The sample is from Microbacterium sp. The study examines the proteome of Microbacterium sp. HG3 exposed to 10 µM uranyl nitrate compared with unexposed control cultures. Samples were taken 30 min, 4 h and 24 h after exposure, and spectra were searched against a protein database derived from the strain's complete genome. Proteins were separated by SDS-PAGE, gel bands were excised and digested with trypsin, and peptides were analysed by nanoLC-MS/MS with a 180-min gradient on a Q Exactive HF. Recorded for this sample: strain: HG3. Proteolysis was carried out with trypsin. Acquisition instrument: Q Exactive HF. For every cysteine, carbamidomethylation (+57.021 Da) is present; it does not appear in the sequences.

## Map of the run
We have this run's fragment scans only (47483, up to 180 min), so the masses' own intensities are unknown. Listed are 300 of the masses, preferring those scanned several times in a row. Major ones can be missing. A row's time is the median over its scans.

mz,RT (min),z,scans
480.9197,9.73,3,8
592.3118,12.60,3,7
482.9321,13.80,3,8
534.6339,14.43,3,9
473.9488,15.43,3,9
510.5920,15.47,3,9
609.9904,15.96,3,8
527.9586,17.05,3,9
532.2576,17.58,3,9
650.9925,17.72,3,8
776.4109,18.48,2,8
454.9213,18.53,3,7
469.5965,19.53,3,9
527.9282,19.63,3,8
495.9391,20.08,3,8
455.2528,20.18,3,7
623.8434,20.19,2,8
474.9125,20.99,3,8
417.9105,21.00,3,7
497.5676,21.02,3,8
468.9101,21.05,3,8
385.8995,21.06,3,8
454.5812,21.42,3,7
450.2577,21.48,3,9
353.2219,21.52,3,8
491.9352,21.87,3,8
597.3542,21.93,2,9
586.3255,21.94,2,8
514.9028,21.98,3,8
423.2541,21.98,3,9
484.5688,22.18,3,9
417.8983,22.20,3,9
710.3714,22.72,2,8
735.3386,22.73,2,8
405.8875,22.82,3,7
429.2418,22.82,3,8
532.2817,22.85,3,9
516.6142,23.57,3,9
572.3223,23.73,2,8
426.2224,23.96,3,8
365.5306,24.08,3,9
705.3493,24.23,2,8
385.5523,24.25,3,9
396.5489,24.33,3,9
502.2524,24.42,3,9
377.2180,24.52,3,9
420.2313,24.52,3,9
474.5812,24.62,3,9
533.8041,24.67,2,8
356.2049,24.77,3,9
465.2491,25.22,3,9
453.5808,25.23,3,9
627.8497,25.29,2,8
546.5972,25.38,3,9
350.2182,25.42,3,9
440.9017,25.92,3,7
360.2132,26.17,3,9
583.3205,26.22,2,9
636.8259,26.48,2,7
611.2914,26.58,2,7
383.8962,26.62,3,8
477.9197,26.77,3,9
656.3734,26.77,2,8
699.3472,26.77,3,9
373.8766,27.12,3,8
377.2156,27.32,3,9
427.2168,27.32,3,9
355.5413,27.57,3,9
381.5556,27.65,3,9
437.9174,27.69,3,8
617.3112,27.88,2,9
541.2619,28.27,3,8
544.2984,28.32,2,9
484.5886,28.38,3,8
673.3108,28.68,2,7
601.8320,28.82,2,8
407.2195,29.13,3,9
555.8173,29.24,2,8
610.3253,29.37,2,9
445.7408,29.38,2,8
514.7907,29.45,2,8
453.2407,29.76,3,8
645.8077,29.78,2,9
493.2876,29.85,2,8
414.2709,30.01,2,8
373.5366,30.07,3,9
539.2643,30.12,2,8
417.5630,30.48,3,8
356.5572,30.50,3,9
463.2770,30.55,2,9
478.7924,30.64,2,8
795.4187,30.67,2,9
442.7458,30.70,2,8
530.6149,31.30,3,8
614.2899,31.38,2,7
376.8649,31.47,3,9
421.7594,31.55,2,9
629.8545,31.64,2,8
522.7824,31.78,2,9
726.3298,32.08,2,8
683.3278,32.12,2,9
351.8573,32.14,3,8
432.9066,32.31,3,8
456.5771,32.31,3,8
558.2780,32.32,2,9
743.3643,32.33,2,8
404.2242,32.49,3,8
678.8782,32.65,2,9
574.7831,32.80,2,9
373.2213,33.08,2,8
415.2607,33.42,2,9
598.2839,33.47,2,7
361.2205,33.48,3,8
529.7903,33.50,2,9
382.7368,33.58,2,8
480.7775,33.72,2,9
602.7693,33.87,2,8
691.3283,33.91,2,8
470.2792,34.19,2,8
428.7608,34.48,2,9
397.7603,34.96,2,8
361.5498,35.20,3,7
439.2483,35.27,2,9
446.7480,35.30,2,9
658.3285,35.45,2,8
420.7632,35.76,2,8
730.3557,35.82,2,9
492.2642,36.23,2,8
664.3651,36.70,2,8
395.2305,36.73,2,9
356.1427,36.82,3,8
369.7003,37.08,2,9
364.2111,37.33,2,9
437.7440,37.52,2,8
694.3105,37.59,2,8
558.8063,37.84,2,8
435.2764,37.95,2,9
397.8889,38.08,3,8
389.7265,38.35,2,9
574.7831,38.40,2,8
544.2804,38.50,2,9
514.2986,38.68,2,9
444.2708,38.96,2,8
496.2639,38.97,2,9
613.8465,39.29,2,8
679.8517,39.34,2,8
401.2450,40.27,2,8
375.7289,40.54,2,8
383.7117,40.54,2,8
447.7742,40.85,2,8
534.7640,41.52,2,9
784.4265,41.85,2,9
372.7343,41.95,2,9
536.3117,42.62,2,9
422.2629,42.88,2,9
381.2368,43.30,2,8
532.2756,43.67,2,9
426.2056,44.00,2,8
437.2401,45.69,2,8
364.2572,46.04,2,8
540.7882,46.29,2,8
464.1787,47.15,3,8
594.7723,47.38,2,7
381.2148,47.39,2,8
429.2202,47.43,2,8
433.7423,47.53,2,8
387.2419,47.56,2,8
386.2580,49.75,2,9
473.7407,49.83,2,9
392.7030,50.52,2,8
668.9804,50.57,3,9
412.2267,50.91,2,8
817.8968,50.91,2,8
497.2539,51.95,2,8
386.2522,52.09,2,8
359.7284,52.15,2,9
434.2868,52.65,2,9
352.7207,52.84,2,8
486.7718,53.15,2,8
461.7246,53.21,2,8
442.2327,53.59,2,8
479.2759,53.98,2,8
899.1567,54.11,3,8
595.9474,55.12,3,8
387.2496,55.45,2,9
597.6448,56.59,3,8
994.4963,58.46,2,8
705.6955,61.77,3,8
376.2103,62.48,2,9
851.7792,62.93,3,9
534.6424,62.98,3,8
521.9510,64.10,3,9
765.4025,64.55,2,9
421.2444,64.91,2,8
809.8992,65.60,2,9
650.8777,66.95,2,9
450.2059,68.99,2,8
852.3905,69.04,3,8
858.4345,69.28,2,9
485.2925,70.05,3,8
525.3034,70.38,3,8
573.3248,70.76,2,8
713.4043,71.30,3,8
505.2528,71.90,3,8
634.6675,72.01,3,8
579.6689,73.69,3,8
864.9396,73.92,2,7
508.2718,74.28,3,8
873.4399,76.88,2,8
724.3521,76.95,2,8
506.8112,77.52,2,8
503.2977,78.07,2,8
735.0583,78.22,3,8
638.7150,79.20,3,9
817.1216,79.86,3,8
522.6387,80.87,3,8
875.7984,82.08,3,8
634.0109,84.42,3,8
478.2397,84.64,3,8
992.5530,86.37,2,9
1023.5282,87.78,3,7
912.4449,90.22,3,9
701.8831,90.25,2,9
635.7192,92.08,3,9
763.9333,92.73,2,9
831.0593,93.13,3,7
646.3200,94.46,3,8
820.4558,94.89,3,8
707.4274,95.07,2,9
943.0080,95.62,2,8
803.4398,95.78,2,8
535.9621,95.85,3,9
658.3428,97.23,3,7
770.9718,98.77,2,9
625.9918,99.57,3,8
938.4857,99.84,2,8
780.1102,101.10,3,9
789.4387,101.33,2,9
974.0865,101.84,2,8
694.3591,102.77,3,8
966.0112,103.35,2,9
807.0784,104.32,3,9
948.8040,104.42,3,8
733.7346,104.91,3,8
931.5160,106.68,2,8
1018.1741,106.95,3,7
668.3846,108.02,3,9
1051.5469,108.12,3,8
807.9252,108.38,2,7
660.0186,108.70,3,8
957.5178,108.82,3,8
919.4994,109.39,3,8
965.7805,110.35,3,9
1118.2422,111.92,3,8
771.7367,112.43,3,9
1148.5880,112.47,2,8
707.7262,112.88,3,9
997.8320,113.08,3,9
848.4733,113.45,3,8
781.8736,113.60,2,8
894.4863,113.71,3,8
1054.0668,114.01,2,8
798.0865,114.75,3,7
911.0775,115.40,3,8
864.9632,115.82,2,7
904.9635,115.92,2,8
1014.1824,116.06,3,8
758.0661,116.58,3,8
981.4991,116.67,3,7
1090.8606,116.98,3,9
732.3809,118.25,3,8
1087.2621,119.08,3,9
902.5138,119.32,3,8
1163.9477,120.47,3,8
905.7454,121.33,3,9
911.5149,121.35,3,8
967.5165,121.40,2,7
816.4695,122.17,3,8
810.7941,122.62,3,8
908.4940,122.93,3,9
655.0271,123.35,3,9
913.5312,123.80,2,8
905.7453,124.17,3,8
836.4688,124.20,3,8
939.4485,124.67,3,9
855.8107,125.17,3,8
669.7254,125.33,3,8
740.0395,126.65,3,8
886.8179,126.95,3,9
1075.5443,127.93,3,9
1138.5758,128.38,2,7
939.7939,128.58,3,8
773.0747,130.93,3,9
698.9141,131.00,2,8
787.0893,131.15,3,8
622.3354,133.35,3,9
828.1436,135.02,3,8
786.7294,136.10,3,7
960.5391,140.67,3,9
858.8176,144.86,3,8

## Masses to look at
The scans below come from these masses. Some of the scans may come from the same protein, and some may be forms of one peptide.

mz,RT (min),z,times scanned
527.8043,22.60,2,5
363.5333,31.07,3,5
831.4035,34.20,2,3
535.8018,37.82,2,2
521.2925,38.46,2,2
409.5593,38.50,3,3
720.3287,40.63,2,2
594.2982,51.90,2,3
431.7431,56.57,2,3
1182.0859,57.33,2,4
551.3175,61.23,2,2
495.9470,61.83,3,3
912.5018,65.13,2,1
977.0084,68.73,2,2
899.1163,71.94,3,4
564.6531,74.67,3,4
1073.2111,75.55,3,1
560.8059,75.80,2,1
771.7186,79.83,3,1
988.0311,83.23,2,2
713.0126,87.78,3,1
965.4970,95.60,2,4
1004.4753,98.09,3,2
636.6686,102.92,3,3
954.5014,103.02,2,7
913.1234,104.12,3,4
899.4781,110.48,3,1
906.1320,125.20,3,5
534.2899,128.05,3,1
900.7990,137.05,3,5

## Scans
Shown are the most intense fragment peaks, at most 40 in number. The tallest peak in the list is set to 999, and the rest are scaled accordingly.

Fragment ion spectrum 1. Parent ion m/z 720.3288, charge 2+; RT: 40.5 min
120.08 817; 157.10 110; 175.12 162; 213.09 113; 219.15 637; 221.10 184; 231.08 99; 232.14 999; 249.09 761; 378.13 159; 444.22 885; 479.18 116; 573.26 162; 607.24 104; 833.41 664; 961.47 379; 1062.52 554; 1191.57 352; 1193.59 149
Suggested sequence: M(ox)TETQIFEPDGR (very high)
Fragment annotation: y1 at 175.12, y2 at 232.14, y4 at 444.22, y5 at 573.26, y7 at 833.41, y8 at 961.47, y9 at 1062.52, y10 at 1191.57, b2 at 249.09, b3 at 378.13, b4 at 479.18, b5 at 607.24, b2-H2O at 231.08, a2 at 221.10, int(PD) at 213.09, immonium F at 120.08

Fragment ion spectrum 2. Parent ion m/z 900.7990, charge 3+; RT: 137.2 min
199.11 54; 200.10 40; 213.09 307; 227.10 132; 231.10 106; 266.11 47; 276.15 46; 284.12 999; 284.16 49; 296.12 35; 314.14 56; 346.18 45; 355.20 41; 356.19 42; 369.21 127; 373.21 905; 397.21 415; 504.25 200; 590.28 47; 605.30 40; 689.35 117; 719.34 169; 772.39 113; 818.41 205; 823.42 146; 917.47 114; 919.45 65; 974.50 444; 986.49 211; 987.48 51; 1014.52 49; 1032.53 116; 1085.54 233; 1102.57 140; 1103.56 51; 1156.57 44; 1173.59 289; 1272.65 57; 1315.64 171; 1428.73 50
Suggested sequence: DPALPDTLYVTELVAQGVVNTMPEK (very high)
Fragment annotation: y2 at 276.15, y3 at 373.21, y4 at 504.25, y5 at 605.30, y6 at 719.34, y7 at 818.41, y8 at 917.47, y9 at 974.50, y10 at 1102.57, y11 at 1173.59, y12 at 1272.65, b2 at 213.09, b3 at 284.12, b4 at 397.21, b8 at 823.42, b9 at 986.49, b10 at 1085.54, b12 at 1315.64, b13 at 1428.73, y3-H2O at 355.20, y11-NH3 at 1156.57, b3-H2O at 266.11, a4 at 369.21, int(PE-CO) at 199.11, int(AQ) at 200.10, int(PE) at 227.10, int(TE) at 231.10, int(PDT-H2O) at 296.12, int(PDT) at 314.14, int(VAQG) at 356.19, int(PDTLY) at 590.28, int(PDTLYV) at 689.35

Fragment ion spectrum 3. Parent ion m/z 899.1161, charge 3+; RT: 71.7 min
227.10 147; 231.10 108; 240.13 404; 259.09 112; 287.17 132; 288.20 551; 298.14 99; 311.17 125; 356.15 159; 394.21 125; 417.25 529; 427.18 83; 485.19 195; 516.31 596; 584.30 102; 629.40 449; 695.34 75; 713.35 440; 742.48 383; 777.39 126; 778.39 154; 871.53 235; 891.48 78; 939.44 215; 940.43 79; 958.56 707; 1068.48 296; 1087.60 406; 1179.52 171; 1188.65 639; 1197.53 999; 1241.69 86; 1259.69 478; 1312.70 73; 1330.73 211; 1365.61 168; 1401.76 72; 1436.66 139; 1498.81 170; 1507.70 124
Suggested sequence: KGTPAEEPEEEPAAATESELLVEIR (very high)
Fragment annotation: y2 at 288.20, y3 at 417.25, y4 at 516.31, y5 at 629.40, y6 at 742.48, y7 at 871.53, y8 at 958.56, y9 at 1087.60, y10 at 1188.65, y11 at 1259.69, y12 at 1330.73, y13 at 1401.76, y14 at 1498.81, b3 at 287.17, b6 at 584.30, b7 at 713.35, b9 at 939.44, b10 at 1068.48, b11 at 1197.53, b13 at 1365.61, b14 at 1436.66, b15 at 1507.70, y12-H2O at 1312.70, b7-H2O at 695.34, b11-H2O at 1179.52, int(EP) at 227.10, int(TE) at 231.10, int(PAA) at 240.13, int(EE) at 259.09, int(PAE) at 298.14, int(PAAA) at 311.17, int(EEP) at 356.15, int(PAEE) at 427.18, int(EEPE) at 485.19

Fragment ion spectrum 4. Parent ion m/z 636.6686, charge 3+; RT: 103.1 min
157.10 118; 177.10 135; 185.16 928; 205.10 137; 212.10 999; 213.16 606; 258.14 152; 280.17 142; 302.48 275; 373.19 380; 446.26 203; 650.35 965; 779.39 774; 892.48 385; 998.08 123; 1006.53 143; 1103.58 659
Suggested sequence: VLMSVGFAPNIEGFGLEK (high)
Fragment annotation: y4 at 446.26, y6 at 650.35, y7 at 779.39, y8 at 892.48, y9 at 1006.53, y10 at 1103.58, b2 at 213.16, y2-H2O at 258.14, a2 at 185.16, int(VG) at 157.10, int(PN) at 212.10, int(GFAP) at 373.19

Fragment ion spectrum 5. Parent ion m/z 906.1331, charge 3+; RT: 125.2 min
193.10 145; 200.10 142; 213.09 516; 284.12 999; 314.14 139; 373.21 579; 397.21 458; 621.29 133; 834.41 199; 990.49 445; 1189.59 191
Against scan 2, this peptide measures about 16.00 Da heavier. Recurring here: that scan's b2, b3, b4 and y3. Moved by the same mass: scan 2's y5 to 621.29, y7 to 834.41, y9 to 990.49, y11 to 1189.59.
Suggested sequence: DPALPDTLYVTELVAQGVVNTM(ox)PEK (high)
Fragment annotation: y3 at 373.21, y5 at 621.29, y7 at 834.41, y9 at 990.49, y11 at 1189.59, b2 at 213.09, b3 at 284.12, b4 at 397.21, int(AQ) at 200.10

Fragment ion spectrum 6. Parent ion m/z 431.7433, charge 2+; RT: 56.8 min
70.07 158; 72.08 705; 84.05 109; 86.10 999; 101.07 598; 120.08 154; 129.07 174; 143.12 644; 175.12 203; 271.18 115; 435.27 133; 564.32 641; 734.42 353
Suggested sequence: GAGIELFR (very high)
Fragment annotation: y1 at 175.12, y3 at 435.27, y4 at 564.32, y6 at 734.42, b2 at 129.07, a2 at 101.07, immonium E-H2O at 84.05, immonium L/I at 86.10, immonium F at 120.08

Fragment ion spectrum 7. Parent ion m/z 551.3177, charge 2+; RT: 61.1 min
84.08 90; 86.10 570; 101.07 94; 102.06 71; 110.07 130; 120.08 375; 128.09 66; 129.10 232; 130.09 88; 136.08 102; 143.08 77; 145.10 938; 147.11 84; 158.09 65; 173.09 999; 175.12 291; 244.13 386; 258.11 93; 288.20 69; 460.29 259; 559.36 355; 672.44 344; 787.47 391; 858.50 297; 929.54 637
Suggested sequence: TAAADLVATLR (very high)
Fragment annotation: y1 at 175.12, y2 at 288.20, y4 at 460.29, y5 at 559.36, y6 at 672.44, y7 at 787.47, y8 at 858.50, y9 at 929.54, b2 at 173.09, b3 at 244.13, y1-NH3 at 158.09, a2 at 145.10, int(AA) at 143.08, int(AAD) at 258.11, immonium L/I at 86.10

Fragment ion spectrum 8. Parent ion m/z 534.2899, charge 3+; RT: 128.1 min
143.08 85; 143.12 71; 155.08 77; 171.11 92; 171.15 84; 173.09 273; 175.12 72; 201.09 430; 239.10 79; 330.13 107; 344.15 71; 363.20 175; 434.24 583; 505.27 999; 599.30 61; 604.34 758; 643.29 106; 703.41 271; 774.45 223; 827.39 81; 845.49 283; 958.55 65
Suggested sequence: AEVDDIIAAVVAASTR (very high)
Fragment annotation: y1 at 175.12, y3 at 363.20, y4 at 434.24, y5 at 505.27, y6 at 604.34, y7 at 703.41, y8 at 774.45, y9 at 845.49, b2 at 201.09, b6 at 643.29, a2 at 173.09, int(AA) at 143.08, int(AV-CO) at 143.12, int(AV) at 171.11, int(VDD) at 330.13, int(EVD) at 344.15

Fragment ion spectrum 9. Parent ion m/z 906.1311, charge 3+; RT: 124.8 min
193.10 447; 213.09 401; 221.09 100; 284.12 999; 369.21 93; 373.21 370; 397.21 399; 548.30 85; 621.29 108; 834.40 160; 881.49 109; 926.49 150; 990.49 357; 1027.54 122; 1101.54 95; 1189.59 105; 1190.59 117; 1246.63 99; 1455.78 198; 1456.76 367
Same precursor as scan 5 and at about the same time. Recurring here: that scan's b2, b3, b4, y3, y5, y7, y9 and y11.
Suggested sequence: DPALPDTLYVTELVAQGVVNTM(ox)PEK (high)
Fragment annotation: y3 at 373.21, y5 at 621.29, y7 at 834.40, y9 at 990.49, y11 at 1189.59, b2 at 213.09, b3 at 284.12, b4 at 397.21, y9-CH4SO at 926.49, a4 at 369.21, y11 M+1 at 1190.59

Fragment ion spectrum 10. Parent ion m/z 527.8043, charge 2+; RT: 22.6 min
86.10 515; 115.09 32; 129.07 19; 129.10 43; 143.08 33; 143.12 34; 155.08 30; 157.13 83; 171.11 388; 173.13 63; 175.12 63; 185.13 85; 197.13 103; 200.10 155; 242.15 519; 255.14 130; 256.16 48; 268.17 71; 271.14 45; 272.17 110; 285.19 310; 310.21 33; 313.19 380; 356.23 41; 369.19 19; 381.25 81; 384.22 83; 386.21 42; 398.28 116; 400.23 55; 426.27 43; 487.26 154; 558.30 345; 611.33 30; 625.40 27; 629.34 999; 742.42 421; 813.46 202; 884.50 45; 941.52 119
Suggested sequence: LGAAIAATNPR (very high)
Fragment annotation: y1 at 175.12, y2 at 272.17, y3 at 386.21, y4 at 487.26, y5 at 558.30, y6 at 629.34, y7 at 742.42, y8 at 813.46, y9 at 884.50, y10 at 941.52, b2 at 171.11, b3 at 242.15, b4 at 313.19, b5 at 426.27, y2-NH3 at 255.14, y3-NH3 at 369.19, y5-NH3^2 at 271.14, y6-H2O at 611.33, a2 at 143.12, a4 at 285.19, a5 at 398.28, int(AA-CO) at 115.09, int(GA) at 129.07, int(AA) at 143.08, int(AI-CO) at 157.13, int(AI) at 185.13, int(GAA) at 200.10, int(AAI) at 256.16, immonium L/I at 86.10

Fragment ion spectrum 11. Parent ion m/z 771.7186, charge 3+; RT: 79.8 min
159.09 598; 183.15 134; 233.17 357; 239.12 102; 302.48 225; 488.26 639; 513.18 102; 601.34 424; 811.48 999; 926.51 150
Suggested sequence: FIQNGQADVWNNDPLLGQQR (low)
Fragment annotation: y4 at 488.26, y5 at 601.34, y7 at 811.48, y8 at 926.51, a2 at 233.17, immonium W at 159.09

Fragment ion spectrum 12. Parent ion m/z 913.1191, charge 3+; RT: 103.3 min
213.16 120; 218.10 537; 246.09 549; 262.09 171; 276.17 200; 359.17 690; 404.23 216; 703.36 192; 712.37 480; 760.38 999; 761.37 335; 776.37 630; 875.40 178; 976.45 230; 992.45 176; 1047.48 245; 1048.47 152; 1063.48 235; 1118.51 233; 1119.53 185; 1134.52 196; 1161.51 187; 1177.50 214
Suggested sequence: unknown

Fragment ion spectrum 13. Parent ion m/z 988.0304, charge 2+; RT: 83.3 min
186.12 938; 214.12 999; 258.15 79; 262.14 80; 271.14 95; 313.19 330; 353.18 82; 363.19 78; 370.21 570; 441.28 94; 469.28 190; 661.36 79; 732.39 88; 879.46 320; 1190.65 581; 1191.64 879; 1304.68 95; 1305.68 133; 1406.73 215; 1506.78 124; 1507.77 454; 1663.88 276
Suggested sequence: NVVGVTTNPTIFANAITDK (very high)
Fragment annotation: y2 at 262.14, y3 at 363.19, y6 at 661.36, y7 at 732.39, y8 at 879.46, y11 at 1190.65, y12 at 1304.68, y14 at 1506.78, b2 at 214.12, b3 at 313.19, b4 at 370.21, b5 at 469.28, b4-NH3 at 353.18, a2 at 186.12, a5 at 441.28, int(GVT) at 258.15, y12 M+1 at 1305.68

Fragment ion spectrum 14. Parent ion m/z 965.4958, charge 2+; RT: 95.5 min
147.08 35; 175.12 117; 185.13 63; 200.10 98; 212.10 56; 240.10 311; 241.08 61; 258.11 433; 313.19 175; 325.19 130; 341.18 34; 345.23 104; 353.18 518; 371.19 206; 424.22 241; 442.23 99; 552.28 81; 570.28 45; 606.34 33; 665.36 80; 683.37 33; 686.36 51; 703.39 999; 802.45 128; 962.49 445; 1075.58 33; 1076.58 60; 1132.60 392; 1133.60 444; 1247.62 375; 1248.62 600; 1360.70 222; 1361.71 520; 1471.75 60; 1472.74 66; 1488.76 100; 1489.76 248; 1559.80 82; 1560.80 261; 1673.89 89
Suggested sequence: EQLAQLDGICVPGGFGIR (very high)
Fragment annotation: y1 at 175.12, y3 at 345.23, y6 at 606.34, y7 at 703.39, y8 at 802.45, y9 at 962.49, y10 at 1075.58, y11 at 1132.60, y12 at 1247.62, y13 at 1360.70, y14 at 1488.76, y15 at 1559.80, b2 at 258.11, b3 at 371.19, b4 at 442.23, b5 at 570.28, b6 at 683.37, y7-NH3 at 686.36, y14-NH3 at 1471.75, b2-H2O at 240.10, b2-NH3 at 241.08, b3-H2O at 353.18, b4-H2O at 424.22, b5-H2O at 552.28, b6-H2O at 665.36, int(LA) at 185.13, int(AQ) at 200.10, int(PGG) at 212.10, int(QLA) at 313.19, y11 M+1 at 1133.60, y14-NH3 M+1 at 1472.74

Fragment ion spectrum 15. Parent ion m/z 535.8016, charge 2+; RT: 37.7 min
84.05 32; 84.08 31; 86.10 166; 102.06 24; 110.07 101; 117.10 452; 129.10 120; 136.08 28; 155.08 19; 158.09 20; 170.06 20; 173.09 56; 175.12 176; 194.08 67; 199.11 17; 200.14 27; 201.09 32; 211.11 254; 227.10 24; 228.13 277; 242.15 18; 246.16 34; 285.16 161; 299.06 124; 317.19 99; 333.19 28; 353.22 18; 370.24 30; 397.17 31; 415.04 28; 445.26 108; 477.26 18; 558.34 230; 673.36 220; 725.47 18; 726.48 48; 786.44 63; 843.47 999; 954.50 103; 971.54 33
Suggested sequence: VQGLDLQAAR (very high)
Fragment annotation: y1 at 175.12, y2 at 246.16, y3 at 317.19, y4 at 445.26, y5 at 558.34, y6 at 673.36, y7 at 786.44, y8 at 843.47, y9 at 971.54, b2 at 228.13, b3 at 285.16, y1-NH3 at 158.09, y9-NH3 at 954.50, y9-H2O^2 at 477.26, b2-NH3 at 211.11, a2 at 200.14, int(LQ) at 242.15, immonium Q-NH3 at 84.05, immonium L/I at 86.10

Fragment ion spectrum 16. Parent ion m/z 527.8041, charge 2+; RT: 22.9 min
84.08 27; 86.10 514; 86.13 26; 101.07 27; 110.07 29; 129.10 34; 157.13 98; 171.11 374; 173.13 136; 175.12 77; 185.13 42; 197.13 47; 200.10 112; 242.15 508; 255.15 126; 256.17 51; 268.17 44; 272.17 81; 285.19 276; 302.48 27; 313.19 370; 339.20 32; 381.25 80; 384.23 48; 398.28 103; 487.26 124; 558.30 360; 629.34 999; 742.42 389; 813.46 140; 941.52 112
Same precursor as scan 10 and at about the same time. Recurring here: scan 10's y1, y2, y4, y5, y6, y7, y8 and y10.
Suggested sequence: LGAAIAATNPR (very high)
Fragment annotation: y1 at 175.12, y2 at 272.17, y4 at 487.26, y5 at 558.30, y6 at 629.34, y7 at 742.42, y8 at 813.46, y10 at 941.52, b2 at 171.11, b3 at 242.15, b4 at 313.19, y2-NH3 at 255.15, a4 at 285.19, int(AI-CO) at 157.13, int(AI) at 185.13, int(GAA) at 200.10, int(AAI) at 256.17, immonium L/I at 86.10

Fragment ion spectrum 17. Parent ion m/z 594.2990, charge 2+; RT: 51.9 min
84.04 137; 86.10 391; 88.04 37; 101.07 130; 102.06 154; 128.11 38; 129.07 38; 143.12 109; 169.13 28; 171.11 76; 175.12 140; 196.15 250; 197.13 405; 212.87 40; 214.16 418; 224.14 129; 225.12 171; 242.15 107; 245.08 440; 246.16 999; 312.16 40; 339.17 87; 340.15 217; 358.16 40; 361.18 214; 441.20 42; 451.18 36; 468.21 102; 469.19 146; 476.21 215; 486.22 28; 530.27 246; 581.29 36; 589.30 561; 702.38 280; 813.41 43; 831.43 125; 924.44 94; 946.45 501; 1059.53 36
Suggested sequence: QLDEIIDDAR (very high)
Fragment annotation: y1 at 175.12, y2 at 246.16, y3 at 361.18, y4 at 476.21, y5 at 589.30, y6 at 702.38, y7 at 831.43, y8 at 946.45, y9 at 1059.53, y9^2 at 530.27, b2 at 242.15, b4 at 486.22, y7-H2O at 813.41, b2-H2O at 224.14, b2-NH3 at 225.12, b3-H2O at 339.17, b3-NH3 at 340.15, b4-H2O at 468.21, b4-NH3 at 469.19, b5-H2O at 581.29, b8-H2O at 924.44, a1 at 101.07, a2 at 214.16, int(DE) at 245.08, int(LDE) at 358.16, immonium E-H2O at 84.04, immonium L/I at 86.10, immonium D at 88.04, immonium E at 102.06

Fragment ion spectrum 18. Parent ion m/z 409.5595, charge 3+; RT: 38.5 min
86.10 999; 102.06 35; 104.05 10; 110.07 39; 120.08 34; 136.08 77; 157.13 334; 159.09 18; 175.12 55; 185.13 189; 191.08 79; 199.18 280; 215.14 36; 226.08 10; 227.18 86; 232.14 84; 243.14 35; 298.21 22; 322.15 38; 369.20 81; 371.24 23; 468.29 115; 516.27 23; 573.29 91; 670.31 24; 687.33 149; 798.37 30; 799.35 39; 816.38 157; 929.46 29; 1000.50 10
Suggested sequence: ILALENGFHGR (very high)
Fragment annotation: y1 at 175.12, y2 at 232.14, y3 at 369.20, y4 at 516.27, y5 at 573.29, y6 at 687.33, y7 at 816.38, y8 at 929.46, y9 at 1000.50, b2 at 227.18, b3 at 298.21, y6-NH3 at 670.31, y7-H2O at 798.37, y7-NH3 at 799.35, a2 at 199.18, int(LA-CO) at 157.13, int(LA) at 185.13, int(LE-CO) at 215.14, int(LE) at 243.14, immonium L/I at 86.10, immonium E at 102.06, immonium H at 110.07, immonium F at 120.08

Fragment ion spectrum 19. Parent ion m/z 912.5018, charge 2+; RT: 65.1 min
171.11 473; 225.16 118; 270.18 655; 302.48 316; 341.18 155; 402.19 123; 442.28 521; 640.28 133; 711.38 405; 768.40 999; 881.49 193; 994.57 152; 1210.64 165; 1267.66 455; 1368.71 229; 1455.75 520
Suggested sequence: VAVVSTGSELLGPGDAPVR (very high)
Fragment annotation: y4 at 442.28, y7 at 711.38, y8 at 768.40, y9 at 881.49, y10 at 994.57, y12 at 1210.64, y13 at 1267.66, y14 at 1368.71, y15 at 1455.75, b2 at 171.11, b3 at 270.18

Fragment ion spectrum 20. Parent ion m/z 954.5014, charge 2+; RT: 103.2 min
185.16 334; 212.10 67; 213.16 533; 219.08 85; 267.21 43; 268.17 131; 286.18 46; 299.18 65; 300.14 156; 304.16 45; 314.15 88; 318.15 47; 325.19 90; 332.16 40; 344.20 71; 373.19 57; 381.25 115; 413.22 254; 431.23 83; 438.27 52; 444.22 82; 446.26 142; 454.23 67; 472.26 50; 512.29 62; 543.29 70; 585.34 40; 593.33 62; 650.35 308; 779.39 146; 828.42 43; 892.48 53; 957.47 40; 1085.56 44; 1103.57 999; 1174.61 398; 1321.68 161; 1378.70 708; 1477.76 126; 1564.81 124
Same neutral mass as scan 4, at another charge and at about the same time. Shared peaks include that scan's b2, y4, y6, y7, y8 and y10.
Suggested sequence: VLMSVGFAPNIEGFGLEK (very high)
Fragment annotation: y4 at 446.26, y5 at 593.33, y6 at 650.35, y7 at 779.39, y8 at 892.48, y10 at 1103.57, y11 at 1174.61, y12 at 1321.68, y13 at 1378.70, y14 at 1477.76, y15 at 1564.81, b2 at 213.16, b3 at 344.20, b4 at 431.23, y10-H2O at 1085.56, y10-H2O^2 at 543.29, b4-H2O at 413.22, b5-H2O at 512.29, a2 at 185.16, int(PN) at 212.10, int(MS) at 219.08, int(MSV-H2O) at 300.14, int(VGF) at 304.16, int(LMS-H2O) at 314.15, int(MSV) at 318.15, int(PNI) at 325.19, int(LMS) at 332.16, int(GFAP) at 373.19

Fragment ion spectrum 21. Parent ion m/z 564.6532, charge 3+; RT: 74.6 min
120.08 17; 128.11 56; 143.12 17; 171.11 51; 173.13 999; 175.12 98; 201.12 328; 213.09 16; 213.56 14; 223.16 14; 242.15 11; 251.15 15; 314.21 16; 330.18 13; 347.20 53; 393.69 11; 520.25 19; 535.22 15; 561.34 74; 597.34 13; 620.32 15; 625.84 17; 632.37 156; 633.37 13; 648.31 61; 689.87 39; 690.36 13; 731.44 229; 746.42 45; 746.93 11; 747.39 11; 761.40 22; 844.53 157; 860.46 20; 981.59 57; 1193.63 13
Suggested sequence: SILGAGPDHLVATITAR (very high)
Fragment annotation: y1 at 175.12, y3 at 347.20, y5 at 561.34, y6 at 632.37, y7 at 731.44, y8 at 844.53, y9 at 981.59, y11^2 at 597.34, y12^2 at 625.84, y14^2 at 689.87, y15^2 at 746.42, b2 at 201.12, b3 at 314.21, y3-NH3 at 330.18, a2 at 173.13, int(LG-CO) at 143.12, int(LG) at 171.11, int(PD) at 213.09, int(HL-CO) at 223.16, int(LGA) at 242.15, int(HL) at 251.15

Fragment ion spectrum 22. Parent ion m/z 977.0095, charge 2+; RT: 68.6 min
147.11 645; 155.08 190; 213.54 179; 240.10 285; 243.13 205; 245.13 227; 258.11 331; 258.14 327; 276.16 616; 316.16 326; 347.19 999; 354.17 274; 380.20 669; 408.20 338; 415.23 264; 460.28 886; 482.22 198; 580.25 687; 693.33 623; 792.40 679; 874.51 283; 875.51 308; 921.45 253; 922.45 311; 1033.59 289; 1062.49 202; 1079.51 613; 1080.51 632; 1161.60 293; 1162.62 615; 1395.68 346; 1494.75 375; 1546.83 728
Suggested sequence: AAQHGDLVEGTPFAVIAEK (very high)
Fragment annotation: y1 at 147.11, y2 at 276.16, y3 at 347.19, y4 at 460.28, y8 at 874.51, b4 at 408.20, b6 at 580.25, b7 at 693.33, b8 at 792.40, b9 at 921.45, b11 at 1079.51, y2-H2O at 258.14, b11-NH3 at 1062.49, a4 at 380.20, int(PF) at 245.13, int(PFA) at 316.16, int(PFAV) at 415.23, y8 M+1 at 875.51, b11 M+1 at 1080.51

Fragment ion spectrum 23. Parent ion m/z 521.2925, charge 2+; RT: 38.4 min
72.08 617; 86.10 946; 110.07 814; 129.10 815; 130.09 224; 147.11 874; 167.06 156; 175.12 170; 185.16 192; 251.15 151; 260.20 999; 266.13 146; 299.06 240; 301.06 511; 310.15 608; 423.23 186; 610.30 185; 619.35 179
Suggested sequence: ATHLMIDLK (very high)
Fragment annotation: y1 at 147.11, y2 at 260.20, y5 at 619.35, b3 at 310.15, b4 at 423.23, y1-H2O at 129.10, y1-NH3 at 130.09, int(HL) at 251.15, immonium L/I at 86.10, immonium H at 110.07

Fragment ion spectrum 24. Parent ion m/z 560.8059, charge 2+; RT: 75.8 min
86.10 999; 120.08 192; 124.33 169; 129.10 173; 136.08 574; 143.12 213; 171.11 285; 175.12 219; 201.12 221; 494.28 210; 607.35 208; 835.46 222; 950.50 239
Suggested sequence: VADDLLATFR (very high)
Fragment annotation: y1 at 175.12, y4 at 494.28, y5 at 607.35, y7 at 835.46, y8 at 950.50, b2 at 171.11, a2 at 143.12, immonium L/I at 86.10, immonium F at 120.08

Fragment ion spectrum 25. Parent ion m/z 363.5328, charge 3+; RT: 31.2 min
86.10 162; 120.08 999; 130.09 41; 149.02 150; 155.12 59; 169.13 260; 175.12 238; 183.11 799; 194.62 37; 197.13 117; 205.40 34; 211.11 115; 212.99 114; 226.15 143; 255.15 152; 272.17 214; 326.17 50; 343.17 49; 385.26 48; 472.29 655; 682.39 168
Suggested sequence: ALM(ox)DVASIPR (moderate)
Fragment annotation: y1 at 175.12, y2 at 272.17, y3 at 385.26, y4 at 472.29, y2-NH3 at 255.15, immonium L/I at 86.10

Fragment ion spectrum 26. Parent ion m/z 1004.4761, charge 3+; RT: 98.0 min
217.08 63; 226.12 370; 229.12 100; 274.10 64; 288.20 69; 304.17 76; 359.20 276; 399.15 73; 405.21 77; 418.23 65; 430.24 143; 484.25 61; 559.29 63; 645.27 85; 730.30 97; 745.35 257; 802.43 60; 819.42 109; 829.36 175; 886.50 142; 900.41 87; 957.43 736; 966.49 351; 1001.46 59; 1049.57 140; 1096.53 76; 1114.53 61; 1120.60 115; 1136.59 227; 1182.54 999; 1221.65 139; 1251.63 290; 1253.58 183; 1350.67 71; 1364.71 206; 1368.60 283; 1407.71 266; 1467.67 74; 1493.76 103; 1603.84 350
Suggested sequence: ASDAEQQVATLTSELVDAPQPDGEEAPSR (very high)
Fragment annotation: y3 at 359.20, y4 at 430.24, y5 at 559.29, y7 at 745.35, y9 at 957.43, y11 at 1182.54, y12 at 1253.58, y13 at 1368.60, y14 at 1467.67, b3 at 274.10, b7 at 730.30, b8 at 829.36, b9 at 900.41, b10 at 1001.46, b11 at 1114.53, b11-H2O at 1096.53, int(SE) at 217.08, int(PQ) at 226.12, int(PDGE) at 399.15
Probably co-isolated: VETDAELDGIFSAATAAAEK [z=2] - b2 at 229.12, y4 at 418.23, b6 at 645.27, y9 at 819.42, y10 at 966.49, y12 at 1136.59, y13 at 1251.63, y14 at 1364.71, y15 at 1493.76

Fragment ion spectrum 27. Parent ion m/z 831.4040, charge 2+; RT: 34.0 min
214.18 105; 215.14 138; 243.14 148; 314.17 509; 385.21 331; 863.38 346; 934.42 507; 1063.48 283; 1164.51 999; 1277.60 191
Suggested sequence: LEAAITEAGSEEAGSAR (high)
Fragment annotation: y9 at 863.38, y10 at 934.42, y11 at 1063.48, y12 at 1164.51, y13 at 1277.60, b2 at 243.14, b3 at 314.17, b4 at 385.21, a2 at 215.14

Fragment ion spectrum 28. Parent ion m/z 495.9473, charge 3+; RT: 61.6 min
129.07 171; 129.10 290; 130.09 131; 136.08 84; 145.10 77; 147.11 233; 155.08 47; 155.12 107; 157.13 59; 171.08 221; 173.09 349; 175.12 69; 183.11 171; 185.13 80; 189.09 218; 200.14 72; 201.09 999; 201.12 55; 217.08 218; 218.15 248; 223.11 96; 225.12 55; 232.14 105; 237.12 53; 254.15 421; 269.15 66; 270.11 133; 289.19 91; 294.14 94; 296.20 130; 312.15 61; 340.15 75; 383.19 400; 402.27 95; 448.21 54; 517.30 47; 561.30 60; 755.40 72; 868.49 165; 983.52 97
Suggested sequence: TDIIRLDAADLAAK (high)
Fragment annotation: y1 at 147.11, y2 at 218.15, y3 at 289.19, y3^2 at 145.10, y4 at 402.27, y5 at 517.30, b2 at 217.08, y1-H2O at 129.10, y1-NH3 at 130.09, y2-H2O at 200.14, y2-NH3 at 201.12, b3-H2O at 312.15, a2 at 189.09

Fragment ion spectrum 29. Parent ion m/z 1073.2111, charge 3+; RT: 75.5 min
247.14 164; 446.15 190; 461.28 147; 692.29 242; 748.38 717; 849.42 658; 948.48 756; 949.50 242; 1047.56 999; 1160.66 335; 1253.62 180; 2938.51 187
Suggested sequence: VFTDNDPEASTRPLAQSDIIVVTPYNAQR (high)
Fragment annotation: y6 at 748.38, y7 at 849.42, y8 at 948.48, y9 at 1047.56, y10 at 1160.66, b2 at 247.14, b6 at 692.29, int(TDND) at 446.15

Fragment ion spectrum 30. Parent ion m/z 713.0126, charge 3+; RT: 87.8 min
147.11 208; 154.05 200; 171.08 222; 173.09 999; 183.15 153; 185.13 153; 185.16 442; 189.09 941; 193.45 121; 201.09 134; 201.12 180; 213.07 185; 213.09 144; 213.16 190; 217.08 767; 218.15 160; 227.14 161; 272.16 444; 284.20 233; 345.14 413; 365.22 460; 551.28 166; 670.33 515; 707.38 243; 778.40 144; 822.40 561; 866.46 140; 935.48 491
Suggested sequence: SEQAEDISDKVLDGVADFAK (high)
Fragment annotation: y1 at 147.11, y2 at 218.15, y3 at 365.22, y5 at 551.28, y7 at 707.38, y8 at 822.40, y9 at 935.48, b2 at 217.08, b3 at 345.14, y2-NH3 at 201.12, a2 at 189.09, int(AE-CO) at 173.09, int(VL-CO) at 185.16, int(AE) at 201.09, int(VL) at 213.16

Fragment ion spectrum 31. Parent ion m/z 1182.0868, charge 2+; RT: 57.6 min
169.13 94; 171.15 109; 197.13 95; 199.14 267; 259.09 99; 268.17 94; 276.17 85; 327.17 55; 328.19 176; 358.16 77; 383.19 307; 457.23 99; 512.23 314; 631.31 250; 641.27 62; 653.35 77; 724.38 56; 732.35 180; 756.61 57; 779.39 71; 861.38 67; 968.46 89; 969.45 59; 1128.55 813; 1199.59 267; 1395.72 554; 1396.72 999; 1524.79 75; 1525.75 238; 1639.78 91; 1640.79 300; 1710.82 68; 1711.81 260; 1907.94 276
Suggested sequence: VVEEPVADEPVAPAVETPEETR (very high)
Fragment annotation: y2 at 276.17, y5 at 631.31, y6 at 732.35, y10 at 1128.55, y11 at 1199.59, y13 at 1395.72, y15 at 1639.78, y16 at 1710.82, b2 at 199.14, b3 at 328.19, b4 at 457.23, b6 at 653.35, b9 at 968.46, a2 at 171.15, int(PV-CO) at 169.13, int(PV) at 197.13, int(EE) at 259.09, int(PVA) at 268.17, int(VEE) at 358.16, int(PVAD) at 383.19, int(PVADE) at 512.23

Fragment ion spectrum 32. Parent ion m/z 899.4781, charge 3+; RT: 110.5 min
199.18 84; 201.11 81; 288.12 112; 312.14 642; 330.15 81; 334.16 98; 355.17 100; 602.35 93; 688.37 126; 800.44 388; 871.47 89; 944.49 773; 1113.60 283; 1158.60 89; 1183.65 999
Suggested sequence: YPGQALAVAIEPMTAPADALNSGLGIR (low)
Fragment annotation: y12 at 1183.65, b8 at 800.44, b9 at 871.47, b11 at 1113.60, int(PMT-H2O) at 312.14, int(PMT) at 330.15

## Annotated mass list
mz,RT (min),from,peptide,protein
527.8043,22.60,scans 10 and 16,LGAAIAATNPR,-
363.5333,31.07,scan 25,ALM(ox)DVASIPR (uncertain),-
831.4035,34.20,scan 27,LEAAITEAGSEEAGSAR,-
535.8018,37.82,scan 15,VQGLDLQAAR,Tetratricopeptide repeat protein (A0ACD4B1L1)
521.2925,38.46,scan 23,ATHLMIDLK,-
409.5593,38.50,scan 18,ILALENGFHGR,-
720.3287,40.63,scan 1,M(ox)TETQIFEPDGR,-
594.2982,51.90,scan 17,QLDEIIDDAR,DNA starvation/stationary phase protection protein (A0ACD4B2L5)
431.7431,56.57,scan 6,GAGIELFR,hisC
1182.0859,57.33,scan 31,VVEEPVADEPVAPAVETPEETR,-
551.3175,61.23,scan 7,TAAADLVATLR,-
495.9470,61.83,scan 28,TDIIRLDAADLAAK,-
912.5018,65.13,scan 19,VAVVSTGSELLGPGDAPVR,-
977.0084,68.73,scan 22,AAQHGDLVEGTPFAVIAEK,-
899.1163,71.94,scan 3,KGTPAEEPEEEPAAATESELLVEIR,-
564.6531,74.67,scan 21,SILGAGPDHLVATITAR,-
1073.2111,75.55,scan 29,VFTDNDPEASTRPLAQSDIIVVTPYNAQR,-
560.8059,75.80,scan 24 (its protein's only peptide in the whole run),VADDLLATFR,ATP-binding cassette domain-containing protein (A0ACD4B6Q0) (rests on one peptide)
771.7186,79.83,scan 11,FIQNGQADVWNNDPLLGQQR (uncertain),-
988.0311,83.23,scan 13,NVVGVTTNPTIFANAITDK,tal
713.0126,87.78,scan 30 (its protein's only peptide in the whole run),SEQAEDISDKVLDGVADFAK,Antitoxin (A0A4Y4B5B5) (rests on one peptide)
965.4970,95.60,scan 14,EQLAQLDGICVPGGFGIR,-
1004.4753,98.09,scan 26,ASDAEQQVATLTSELVDAPQPDGEEAPSR,-
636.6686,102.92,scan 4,VLMSVGFAPNIEGFGLEK,-
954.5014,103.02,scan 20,VLMSVGFAPNIEGFGLEK,-
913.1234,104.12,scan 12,unknown,-
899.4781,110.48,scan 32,YPGQALAVAIEPMTAPADALNSGLGIR (uncertain),-
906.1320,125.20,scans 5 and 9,DPALPDTLYVTELVAQGVVNTM(ox)PEK,tal
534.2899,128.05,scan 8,AEVDDIIAAVVAASTR,-
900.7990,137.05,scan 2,DPALPDTLYVTELVAQGVVNTMPEK,tal

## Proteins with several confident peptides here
- Scans 2, 5, 9 and 13: 2 peptides of Transaldolase (tal, A0ACD4BAX5, Microbacterium maritypicum). These scans cover residues 38-56 and 275-299 of its 370 residues.